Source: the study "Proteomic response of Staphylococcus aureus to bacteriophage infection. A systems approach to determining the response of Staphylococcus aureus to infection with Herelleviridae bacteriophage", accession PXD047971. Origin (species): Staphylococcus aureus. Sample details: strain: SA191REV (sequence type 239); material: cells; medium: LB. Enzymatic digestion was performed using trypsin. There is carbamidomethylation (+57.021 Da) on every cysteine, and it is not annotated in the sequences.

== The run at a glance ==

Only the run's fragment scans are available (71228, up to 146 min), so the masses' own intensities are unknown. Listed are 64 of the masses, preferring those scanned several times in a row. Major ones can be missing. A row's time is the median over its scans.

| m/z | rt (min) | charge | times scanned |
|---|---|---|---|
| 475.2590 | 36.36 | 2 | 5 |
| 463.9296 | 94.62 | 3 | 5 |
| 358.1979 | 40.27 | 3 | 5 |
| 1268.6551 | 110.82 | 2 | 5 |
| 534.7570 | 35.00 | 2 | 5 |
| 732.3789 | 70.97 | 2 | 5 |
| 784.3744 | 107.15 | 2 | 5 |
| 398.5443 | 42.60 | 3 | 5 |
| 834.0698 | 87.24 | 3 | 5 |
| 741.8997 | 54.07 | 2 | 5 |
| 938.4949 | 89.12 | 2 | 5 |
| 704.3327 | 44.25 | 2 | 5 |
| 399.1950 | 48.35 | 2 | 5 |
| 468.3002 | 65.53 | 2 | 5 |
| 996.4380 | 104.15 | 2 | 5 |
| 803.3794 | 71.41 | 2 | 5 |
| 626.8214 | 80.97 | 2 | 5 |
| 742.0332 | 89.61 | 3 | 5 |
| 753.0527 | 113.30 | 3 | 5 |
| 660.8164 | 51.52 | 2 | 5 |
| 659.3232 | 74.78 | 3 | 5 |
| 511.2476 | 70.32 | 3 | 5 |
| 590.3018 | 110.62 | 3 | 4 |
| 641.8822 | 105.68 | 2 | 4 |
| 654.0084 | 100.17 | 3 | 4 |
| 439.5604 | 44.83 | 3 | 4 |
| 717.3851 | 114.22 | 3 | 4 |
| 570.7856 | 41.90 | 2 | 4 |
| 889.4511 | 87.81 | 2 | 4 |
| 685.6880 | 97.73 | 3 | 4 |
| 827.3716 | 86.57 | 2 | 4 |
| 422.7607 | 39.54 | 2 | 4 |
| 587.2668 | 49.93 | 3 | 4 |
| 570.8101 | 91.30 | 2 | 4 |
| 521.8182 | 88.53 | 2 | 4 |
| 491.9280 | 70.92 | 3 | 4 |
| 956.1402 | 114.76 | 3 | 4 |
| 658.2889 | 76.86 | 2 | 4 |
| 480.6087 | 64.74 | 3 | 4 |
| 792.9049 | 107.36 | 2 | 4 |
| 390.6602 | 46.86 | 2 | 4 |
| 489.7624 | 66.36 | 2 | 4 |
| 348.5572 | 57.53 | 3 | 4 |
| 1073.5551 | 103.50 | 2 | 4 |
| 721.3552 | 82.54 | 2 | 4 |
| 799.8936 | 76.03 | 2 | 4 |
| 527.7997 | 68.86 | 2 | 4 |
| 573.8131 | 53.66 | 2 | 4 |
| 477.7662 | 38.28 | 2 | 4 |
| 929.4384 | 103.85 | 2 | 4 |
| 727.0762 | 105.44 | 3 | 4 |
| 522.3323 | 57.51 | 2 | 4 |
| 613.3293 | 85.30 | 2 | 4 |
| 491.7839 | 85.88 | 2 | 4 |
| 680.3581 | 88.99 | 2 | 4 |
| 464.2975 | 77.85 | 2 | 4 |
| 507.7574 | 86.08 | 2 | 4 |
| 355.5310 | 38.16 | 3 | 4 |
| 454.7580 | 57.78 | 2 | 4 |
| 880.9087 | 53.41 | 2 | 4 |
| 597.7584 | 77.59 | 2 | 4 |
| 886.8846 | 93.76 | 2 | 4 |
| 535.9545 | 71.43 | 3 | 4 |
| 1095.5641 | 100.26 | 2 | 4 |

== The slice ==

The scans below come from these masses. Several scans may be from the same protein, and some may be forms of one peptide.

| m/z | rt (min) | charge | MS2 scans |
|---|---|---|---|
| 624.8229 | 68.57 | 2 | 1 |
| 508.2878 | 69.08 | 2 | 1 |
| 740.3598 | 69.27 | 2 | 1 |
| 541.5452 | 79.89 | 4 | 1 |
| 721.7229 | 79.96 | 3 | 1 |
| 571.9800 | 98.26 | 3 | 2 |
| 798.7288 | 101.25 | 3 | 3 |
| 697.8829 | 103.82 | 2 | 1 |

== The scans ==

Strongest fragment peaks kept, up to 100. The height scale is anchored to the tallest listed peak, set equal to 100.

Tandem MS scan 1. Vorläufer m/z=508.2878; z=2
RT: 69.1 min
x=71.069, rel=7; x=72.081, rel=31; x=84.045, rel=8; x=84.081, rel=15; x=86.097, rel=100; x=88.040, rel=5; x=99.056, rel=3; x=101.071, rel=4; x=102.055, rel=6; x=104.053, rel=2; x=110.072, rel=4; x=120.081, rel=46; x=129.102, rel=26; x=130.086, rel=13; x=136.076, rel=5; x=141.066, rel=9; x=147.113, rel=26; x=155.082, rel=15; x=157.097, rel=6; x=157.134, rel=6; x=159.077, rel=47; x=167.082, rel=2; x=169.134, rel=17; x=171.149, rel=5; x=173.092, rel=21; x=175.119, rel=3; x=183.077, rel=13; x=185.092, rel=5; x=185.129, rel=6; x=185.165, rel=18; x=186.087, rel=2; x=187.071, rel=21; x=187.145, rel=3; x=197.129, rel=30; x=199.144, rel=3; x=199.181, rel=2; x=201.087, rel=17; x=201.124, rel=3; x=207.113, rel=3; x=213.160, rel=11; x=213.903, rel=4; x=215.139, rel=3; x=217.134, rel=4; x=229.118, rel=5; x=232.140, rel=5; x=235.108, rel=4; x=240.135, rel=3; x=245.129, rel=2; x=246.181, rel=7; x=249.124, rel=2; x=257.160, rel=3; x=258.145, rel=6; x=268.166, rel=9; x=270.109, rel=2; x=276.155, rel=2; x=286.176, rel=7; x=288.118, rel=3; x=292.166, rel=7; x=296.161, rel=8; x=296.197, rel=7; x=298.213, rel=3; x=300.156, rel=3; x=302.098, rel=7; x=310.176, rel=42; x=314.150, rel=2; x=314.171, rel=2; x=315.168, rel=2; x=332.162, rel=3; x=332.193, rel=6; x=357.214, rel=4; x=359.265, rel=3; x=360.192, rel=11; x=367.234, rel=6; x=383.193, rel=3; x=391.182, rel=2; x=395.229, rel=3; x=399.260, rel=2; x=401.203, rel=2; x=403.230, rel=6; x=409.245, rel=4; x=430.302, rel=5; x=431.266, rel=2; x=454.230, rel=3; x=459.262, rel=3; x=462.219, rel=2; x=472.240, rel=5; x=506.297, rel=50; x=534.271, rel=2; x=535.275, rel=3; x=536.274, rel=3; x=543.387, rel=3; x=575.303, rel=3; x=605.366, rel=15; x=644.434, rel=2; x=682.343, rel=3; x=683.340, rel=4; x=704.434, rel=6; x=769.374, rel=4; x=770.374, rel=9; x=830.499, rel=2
Best candidate: LDIVIADEK
Confidence: 0.99
Could also be: none close
Annotated peaks:
72.081: Imm-V
84.045: Imm-E-H2O
84.081: Imm-K-NH3
86.097: Imm-L/I
88.040: Imm-D
102.055: Imm-E
129.102: y(1)-H2O+
130.086: y(1)-NH3+
147.113: y(1)+
201.124: a(2)+
229.118: b(2)+
258.145: y(2)-H2O+
276.155: y(2)+
300.156: internal IAD
391.182: y(3)+
462.219: y(4)+
575.303: y(5)+

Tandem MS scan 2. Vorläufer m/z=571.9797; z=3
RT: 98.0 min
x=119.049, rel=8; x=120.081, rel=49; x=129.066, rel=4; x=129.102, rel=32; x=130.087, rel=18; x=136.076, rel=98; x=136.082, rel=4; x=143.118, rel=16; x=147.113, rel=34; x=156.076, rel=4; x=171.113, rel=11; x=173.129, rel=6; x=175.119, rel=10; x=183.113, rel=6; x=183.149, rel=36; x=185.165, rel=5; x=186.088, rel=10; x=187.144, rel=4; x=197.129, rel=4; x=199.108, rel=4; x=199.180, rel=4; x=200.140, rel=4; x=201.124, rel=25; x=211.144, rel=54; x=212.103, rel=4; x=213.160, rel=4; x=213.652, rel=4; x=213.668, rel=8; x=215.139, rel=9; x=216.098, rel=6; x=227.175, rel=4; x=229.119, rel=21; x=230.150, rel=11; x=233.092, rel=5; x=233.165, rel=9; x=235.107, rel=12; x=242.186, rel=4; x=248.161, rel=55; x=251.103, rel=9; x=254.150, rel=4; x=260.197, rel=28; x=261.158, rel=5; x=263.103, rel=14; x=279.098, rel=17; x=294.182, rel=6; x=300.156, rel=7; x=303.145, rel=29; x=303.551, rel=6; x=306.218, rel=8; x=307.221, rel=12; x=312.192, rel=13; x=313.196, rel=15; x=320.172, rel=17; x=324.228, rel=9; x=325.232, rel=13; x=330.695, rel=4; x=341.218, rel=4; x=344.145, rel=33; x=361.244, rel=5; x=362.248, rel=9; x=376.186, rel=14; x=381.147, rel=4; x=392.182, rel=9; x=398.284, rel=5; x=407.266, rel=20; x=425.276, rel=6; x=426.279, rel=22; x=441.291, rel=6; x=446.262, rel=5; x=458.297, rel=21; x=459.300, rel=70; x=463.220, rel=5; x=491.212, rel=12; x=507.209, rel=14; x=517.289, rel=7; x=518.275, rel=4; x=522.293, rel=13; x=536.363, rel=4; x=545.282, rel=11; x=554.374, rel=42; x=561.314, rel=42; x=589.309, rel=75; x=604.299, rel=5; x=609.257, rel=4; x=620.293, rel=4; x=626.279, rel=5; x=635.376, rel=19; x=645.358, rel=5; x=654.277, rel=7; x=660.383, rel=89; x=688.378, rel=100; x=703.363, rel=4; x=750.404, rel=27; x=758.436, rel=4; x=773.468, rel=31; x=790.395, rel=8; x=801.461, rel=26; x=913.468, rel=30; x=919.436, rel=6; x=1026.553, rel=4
Best candidate: YRPTAVIYDLDFLK
Confidence: 0.99
Could also be: none close
Annotated peaks:
120.081: Imm-F
129.102: y(1)-H2O+
130.087: y(1)-NH3+
136.076: Imm-Y
147.113: y(1)+
242.186: y(2)-H2O+
260.197: y(2)+
303.145: b(2)-NH3+
320.172: b(2)+
344.145: internal DLD
376.186: internal LDF
392.182: internal IYD
407.266: y(3)+
491.212: internal DLDF
507.209: internal YDLD
518.275: b(4)+
522.293: y(4)+
561.314: a(5)+
589.309: b(5)+
635.376: y(5)+
645.358: internal PTAVIY
660.383: a(6)+
688.378: b(6)+
750.404: y(6)+
773.468: a(7)+
801.461: b(7)+
913.468: y(7)+
1026.553: y(8)+

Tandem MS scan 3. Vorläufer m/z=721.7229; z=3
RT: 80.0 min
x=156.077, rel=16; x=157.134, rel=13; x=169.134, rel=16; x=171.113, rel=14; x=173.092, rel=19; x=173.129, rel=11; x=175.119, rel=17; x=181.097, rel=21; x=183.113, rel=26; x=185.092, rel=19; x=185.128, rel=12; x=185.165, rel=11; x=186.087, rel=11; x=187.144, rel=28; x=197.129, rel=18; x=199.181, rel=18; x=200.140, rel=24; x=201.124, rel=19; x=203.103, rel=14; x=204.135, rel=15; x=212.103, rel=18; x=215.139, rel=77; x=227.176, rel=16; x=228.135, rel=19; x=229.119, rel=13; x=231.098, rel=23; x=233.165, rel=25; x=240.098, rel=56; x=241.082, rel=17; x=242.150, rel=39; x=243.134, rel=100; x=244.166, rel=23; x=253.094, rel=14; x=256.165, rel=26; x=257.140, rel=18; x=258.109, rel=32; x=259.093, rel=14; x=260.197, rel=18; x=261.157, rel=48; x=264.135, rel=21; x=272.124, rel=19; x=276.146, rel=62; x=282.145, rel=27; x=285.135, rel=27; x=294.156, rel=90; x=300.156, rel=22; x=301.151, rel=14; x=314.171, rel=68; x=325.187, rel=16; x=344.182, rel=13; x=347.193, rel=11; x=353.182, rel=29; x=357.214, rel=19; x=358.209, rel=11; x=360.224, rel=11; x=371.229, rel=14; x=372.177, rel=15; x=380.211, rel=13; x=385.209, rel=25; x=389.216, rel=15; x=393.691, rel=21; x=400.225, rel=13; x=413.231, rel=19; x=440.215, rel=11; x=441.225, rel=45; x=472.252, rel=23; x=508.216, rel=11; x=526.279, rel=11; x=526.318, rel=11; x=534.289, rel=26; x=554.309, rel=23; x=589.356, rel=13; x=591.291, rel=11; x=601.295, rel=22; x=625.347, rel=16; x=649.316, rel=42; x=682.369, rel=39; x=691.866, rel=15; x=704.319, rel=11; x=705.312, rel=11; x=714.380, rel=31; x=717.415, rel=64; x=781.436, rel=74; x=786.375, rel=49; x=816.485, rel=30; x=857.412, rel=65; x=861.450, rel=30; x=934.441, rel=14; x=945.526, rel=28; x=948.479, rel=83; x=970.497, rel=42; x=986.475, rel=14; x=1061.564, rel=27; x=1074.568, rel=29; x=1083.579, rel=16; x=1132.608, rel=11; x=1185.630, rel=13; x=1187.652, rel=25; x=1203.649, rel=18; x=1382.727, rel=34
Best candidate: GVHFIQVPTTILAHDSSVGGK
Confidence: 0.99
Could also be: none close
Annotated peaks:
204.135: y(2)+
261.157: y(3)+
276.146: b(3)-H2O+
282.145: internal PTT-H2O
294.156: b(3)+
300.156: internal PTT
301.151: internal SVGG
325.187: internal QVP
360.224: y(4)+
389.216: internal FIQ
393.691: y(8)++
413.231: a(4)+
441.225: b(4)+
526.279: internal HFIQ
526.318: a(5)+
534.289: y(6)+
554.309: b(5)+
649.316: y(7)+
682.369: b(6)+
691.866: y(14)++
781.436: b(7)+
786.375: y(8)+
857.412: y(9)+
970.497: y(10)+
1083.579: y(11)+
1382.727: y(14)+

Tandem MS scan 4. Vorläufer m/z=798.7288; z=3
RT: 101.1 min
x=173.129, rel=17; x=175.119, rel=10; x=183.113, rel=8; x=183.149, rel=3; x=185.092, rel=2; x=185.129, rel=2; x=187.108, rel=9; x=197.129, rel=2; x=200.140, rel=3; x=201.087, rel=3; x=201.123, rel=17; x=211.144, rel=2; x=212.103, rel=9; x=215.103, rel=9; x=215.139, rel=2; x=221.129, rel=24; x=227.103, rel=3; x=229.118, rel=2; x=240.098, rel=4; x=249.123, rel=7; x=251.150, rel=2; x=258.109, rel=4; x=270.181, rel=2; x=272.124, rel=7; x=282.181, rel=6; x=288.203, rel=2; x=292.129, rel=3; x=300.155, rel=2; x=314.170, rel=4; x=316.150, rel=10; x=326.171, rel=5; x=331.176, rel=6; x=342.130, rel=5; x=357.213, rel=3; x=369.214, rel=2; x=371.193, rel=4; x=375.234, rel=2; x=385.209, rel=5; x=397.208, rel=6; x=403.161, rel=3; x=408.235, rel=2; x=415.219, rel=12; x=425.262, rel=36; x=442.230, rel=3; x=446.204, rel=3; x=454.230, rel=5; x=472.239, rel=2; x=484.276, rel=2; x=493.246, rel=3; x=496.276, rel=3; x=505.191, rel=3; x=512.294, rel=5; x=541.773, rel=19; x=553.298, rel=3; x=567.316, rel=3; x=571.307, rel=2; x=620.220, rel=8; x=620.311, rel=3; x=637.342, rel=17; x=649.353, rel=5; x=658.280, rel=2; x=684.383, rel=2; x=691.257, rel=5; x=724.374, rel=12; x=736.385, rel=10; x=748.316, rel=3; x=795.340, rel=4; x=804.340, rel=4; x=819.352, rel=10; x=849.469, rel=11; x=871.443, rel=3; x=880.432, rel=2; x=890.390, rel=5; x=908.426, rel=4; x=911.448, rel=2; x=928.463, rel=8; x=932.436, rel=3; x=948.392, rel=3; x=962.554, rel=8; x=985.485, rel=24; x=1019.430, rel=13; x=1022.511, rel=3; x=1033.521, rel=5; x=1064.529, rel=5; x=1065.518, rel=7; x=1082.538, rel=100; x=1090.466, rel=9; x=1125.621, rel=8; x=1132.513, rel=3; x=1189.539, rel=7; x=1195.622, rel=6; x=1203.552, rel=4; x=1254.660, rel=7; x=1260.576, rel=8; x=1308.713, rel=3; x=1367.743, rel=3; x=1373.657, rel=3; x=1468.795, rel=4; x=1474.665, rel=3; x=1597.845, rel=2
Best candidate: TFEQYQETLEYILSHHVTR
Confidence: 0.99
Could also be: none close
Annotated peaks:
175.119: y(1)+
221.129: a(2)+
249.123: b(2)+
375.234: y(3)+
512.294: y(4)+
649.353: y(5)+
736.385: y(6)+
849.469: y(7)+
962.554: y(8)+
1064.529: y(17)-H2O++
1125.621: y(9)+
1254.660: y(10)+
1367.743: y(11)+
1468.795: y(12)+
1597.845: y(13)+
Looks chimeric with: VTVDVGIAEAKPEDYDALLIPGGFSPDHLR (4+), giving b(2)+ 201.123, y(2)+ 288.203, b(4)+ 415.219, y(3)+ 425.262, b(6)+ 571.307, y(5)+ 637.342, y(6)+ 724.374, y(7)+ 871.443, y(8)+ 928.463, y(9)+ 985.485, y(10)+ 1082.538, y(11)+ 1195.622, y(12)+ 1308.713

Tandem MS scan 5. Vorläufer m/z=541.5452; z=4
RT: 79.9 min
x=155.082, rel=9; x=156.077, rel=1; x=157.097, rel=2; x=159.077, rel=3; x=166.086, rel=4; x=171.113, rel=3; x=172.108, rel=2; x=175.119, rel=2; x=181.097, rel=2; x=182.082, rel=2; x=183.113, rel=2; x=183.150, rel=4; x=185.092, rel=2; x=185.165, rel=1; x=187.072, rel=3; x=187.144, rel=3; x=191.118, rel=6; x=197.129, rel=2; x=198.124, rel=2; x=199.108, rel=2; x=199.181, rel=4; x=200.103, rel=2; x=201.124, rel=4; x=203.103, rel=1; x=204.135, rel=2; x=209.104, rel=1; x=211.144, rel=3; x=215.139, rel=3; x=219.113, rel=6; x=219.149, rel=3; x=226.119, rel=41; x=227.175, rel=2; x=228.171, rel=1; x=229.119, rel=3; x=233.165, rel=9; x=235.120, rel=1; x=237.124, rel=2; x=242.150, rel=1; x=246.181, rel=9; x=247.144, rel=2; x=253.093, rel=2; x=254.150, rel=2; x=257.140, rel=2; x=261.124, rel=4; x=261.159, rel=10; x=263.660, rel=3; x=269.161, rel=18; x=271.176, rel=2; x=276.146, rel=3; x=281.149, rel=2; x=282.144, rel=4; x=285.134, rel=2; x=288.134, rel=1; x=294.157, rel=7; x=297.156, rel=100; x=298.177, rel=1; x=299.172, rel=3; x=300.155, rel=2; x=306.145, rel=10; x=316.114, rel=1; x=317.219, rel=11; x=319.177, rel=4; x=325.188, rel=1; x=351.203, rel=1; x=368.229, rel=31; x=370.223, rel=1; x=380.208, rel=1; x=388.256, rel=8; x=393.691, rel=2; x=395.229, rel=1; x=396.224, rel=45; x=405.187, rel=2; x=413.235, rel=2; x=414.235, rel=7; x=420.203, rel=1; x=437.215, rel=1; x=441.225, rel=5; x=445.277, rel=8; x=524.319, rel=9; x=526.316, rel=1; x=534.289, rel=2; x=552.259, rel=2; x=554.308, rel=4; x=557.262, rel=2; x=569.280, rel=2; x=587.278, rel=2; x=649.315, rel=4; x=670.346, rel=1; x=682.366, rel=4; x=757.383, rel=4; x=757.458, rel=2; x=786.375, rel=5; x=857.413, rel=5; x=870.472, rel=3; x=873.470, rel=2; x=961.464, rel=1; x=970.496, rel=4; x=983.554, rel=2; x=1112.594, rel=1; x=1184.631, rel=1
Same neutral mass as scan 3, in a different charge state and at about the same time. Recurring here: that scan's y(2)+, y(3)+, y(6)+, y(7)+, y(8)+, y(8)++, y(9)+ and y(10)+.
Best candidate: GVHFIQVPTTILAHDSSVGGK
Confidence: 0.90
Could also be: none close
Annotated peaks:
157.097: b(2)+
204.135: y(2)+
261.159: y(3)+
276.146: b(3)-H2O+
294.157: b(3)+
393.691: y(8)++
420.203: y(9)-H2O++
441.225: b(4)+
526.316: a(5)+
534.289: y(6)+
554.308: b(5)+
649.315: y(7)+
682.366: b(6)+
786.375: y(8)+
857.413: y(9)+
970.496: y(10)+
1184.631: y(12)+

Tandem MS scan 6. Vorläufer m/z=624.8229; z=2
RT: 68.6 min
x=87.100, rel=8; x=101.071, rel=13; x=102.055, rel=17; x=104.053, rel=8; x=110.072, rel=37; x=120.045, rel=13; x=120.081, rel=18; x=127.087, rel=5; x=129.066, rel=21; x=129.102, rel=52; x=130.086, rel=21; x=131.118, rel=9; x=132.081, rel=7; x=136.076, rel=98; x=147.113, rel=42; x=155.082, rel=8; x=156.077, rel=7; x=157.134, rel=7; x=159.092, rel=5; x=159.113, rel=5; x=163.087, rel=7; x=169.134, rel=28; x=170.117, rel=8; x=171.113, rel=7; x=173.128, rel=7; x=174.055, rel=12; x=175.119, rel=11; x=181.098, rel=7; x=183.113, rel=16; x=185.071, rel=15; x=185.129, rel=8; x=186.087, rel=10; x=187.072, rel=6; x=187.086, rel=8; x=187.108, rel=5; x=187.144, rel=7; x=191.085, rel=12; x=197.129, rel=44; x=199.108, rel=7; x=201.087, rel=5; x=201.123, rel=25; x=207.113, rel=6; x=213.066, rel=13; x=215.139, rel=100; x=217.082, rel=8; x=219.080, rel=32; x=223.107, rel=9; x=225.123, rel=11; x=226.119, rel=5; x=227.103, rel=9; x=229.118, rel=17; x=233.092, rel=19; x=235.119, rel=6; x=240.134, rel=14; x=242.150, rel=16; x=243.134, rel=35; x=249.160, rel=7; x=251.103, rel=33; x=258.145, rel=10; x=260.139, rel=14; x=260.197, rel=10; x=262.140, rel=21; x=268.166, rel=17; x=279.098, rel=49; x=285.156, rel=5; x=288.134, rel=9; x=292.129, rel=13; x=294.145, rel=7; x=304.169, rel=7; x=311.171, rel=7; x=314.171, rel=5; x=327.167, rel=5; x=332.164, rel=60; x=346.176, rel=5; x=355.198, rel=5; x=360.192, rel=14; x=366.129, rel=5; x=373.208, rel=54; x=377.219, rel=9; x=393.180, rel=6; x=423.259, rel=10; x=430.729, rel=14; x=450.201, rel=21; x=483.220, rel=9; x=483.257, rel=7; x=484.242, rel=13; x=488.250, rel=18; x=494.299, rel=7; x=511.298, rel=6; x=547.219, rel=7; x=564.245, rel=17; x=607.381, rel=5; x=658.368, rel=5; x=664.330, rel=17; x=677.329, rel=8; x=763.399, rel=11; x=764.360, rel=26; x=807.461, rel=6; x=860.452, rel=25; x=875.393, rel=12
Best candidate: EILQSLNGMDK at M+1
Confidence: 0.99
Could also be: none close
Annotated peaks:
101.071: Imm-Q
102.055: a(1)+
104.053: Imm-M
129.102: y(1)-H2O+
130.086: y(1)-NH3+
147.113: y(1)+
215.139: a(2)+
225.123: b(2)-H2O+
243.134: b(2)+
262.140: y(2)+
285.156: internal LNG
393.180: y(3)+
450.201: y(4)+
547.219: y(5)-NH3+
564.245: y(5)+
677.329: y(6)+
764.360: y(7)+
875.393: y(8)-NH3+

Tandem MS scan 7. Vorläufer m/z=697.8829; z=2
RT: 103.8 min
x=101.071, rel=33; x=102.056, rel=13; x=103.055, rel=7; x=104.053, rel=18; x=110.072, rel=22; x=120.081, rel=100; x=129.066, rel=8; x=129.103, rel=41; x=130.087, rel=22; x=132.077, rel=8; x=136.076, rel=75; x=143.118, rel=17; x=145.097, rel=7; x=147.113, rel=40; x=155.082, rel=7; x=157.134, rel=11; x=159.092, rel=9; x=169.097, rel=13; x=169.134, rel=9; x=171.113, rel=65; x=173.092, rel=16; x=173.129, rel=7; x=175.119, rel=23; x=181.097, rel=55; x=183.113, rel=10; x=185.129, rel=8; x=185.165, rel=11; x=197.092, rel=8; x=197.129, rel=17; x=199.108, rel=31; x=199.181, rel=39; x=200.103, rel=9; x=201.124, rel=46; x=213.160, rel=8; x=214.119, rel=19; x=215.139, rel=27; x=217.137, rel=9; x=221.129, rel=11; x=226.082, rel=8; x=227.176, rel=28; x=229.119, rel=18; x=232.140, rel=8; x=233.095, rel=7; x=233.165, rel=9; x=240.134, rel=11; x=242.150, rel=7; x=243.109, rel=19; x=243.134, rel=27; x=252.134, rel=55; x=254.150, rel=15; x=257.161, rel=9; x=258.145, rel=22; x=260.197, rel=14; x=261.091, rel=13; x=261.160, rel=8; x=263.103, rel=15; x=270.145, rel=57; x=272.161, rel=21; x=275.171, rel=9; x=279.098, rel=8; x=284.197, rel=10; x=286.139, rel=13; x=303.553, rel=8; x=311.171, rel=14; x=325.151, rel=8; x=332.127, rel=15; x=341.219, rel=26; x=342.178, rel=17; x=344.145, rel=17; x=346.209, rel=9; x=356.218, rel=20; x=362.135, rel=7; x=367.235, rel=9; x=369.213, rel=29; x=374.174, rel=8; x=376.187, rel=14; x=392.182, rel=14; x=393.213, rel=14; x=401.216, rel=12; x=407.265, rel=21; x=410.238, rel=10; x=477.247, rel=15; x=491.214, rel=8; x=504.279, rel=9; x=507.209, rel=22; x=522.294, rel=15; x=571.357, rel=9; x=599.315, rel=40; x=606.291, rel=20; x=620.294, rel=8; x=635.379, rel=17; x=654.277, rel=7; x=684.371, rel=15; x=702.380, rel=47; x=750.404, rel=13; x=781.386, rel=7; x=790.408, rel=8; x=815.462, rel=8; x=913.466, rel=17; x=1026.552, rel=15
Against scan 2, this peptide measures about 319.17 Da lighter. Recurring here: that scan's y(1)+, y(2)+, y(3)+, y(4)+, y(5)+, y(6)+, y(7)+ and y(8)+. Shifted by that mass: that scan's b(4)+ to 199.108 (b(2)+ here), b(5)+ to 270.145 (b(3)+ here), b(6)+ to 369.213 (b(4)+ here).
Best candidate: PTAVIYDLDFLK
Confidence: 0.99
Could also be: none close
Annotated peaks:
120.081: Imm-F
129.103: y(1)-H2O+
130.087: y(1)-NH3+
136.076: Imm-Y
147.113: y(1)+
171.113: a(2)+
181.097: b(2)-H2O+
199.108: b(2)+
242.150: a(3)+
252.134: b(3)-H2O+
254.150: internal TAV-H2O
260.197: y(2)+
270.145: b(3)+
272.161: internal TAV
284.197: internal AVI
341.219: a(4)+
344.145: internal DLD
369.213: b(4)+
376.187: internal LDF
392.182: internal IYD
407.265: y(3)+
491.214: internal DLDF
504.279: y(4)-H2O+
507.209: internal YDLD
522.294: y(4)+
635.379: y(5)+
750.404: y(6)+
913.466: y(7)+
1026.552: y(8)+

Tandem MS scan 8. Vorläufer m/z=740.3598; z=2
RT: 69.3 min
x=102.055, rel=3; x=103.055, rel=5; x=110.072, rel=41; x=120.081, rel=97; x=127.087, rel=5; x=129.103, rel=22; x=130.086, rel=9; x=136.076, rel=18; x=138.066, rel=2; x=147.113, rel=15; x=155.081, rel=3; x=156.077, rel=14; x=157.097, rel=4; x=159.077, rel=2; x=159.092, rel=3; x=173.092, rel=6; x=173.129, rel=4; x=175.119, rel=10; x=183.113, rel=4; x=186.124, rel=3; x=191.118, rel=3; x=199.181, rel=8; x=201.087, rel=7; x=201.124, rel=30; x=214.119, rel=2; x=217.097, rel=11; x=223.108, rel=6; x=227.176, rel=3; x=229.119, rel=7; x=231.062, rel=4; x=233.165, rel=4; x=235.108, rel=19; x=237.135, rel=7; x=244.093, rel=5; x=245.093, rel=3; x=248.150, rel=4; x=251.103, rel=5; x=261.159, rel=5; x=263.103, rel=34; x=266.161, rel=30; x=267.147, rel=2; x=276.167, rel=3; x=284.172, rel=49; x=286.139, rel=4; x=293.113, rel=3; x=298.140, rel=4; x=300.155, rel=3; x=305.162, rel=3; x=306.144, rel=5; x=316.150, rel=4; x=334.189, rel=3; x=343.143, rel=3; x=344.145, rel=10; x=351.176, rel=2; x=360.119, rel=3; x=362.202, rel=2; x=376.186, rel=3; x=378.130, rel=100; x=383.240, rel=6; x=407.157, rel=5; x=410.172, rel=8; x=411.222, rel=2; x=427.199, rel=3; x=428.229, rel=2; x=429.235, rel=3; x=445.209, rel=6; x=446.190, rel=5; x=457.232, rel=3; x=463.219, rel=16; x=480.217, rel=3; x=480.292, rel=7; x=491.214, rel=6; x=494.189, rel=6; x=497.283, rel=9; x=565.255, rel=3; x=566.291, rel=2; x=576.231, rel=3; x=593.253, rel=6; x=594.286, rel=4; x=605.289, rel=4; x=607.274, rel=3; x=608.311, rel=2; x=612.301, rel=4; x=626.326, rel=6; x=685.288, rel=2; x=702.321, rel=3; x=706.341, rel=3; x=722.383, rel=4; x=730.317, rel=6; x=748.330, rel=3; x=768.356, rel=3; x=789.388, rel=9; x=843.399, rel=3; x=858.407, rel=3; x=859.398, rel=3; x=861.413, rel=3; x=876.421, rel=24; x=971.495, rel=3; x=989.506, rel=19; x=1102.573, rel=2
Best candidate: FDDILSYENVHK
Confidence: 0.99
Could also be: none close
Annotated peaks:
102.055: Imm-E
110.072: Imm-H
120.081: Imm-F
129.103: y(1)-H2O+
130.086: y(1)-NH3+
136.076: Imm-Y
147.113: y(1)+
173.129: internal LS-CO
183.113: internal LS-H2O
186.124: internal NV-CO
199.181: internal IL-CO
201.124: internal LS
214.119: internal NV
223.108: internal SY-CO
227.176: internal IL
229.119: internal DI
231.062: internal DD
235.108: a(2)+
237.135: internal VH
244.093: internal EN
245.093: b(2)-H2O+
251.103: internal SY
263.103: b(2)+
266.161: y(2)-H2O+
267.147: y(2)-NH3+
284.172: y(2)+
293.113: internal YE
344.145: internal DDI
351.176: internal NVH
360.119: b(3)-H2O+
378.130: b(3)+
383.240: y(3)+
407.157: internal YEN
429.235: internal DILS
457.232: internal DDIL
463.219: a(4)+
480.217: internal ENVH
491.214: b(4)+
494.189: internal SYEN
497.283: y(4)+
608.311: y(5)-H2O+
626.326: y(5)+
789.388: y(6)+
858.407: y(7)-H2O+
859.398: y(7)-NH3+
876.421: y(7)+
971.495: y(8)-H2O+
989.506: y(8)+

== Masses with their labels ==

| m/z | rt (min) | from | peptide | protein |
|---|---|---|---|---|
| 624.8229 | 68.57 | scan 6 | EILQSLNGMDK at M+1 | aroB |
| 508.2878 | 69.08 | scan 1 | LDIVIADEK | a variant or close relative of aroB |
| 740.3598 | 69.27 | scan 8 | FDDILSYENVHK | aroB |
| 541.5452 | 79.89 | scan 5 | GVHFIQVPTTILAHDSSVGGK | aroB |
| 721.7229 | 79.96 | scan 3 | GVHFIQVPTTILAHDSSVGGK | aroB |
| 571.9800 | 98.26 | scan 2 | YRPTAVIYDLDFLK | aroB |
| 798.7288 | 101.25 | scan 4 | TFEQYQETLEYILSHHVTR | aroB |
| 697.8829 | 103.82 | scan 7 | PTAVIYDLDFLK | aroB |

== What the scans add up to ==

- Scans 1, 2, 3, 4, 5, 6, 7 and 8: 7 peptides of 3-dehydroquinate synthase (aroB, P63617) or of its close relatives.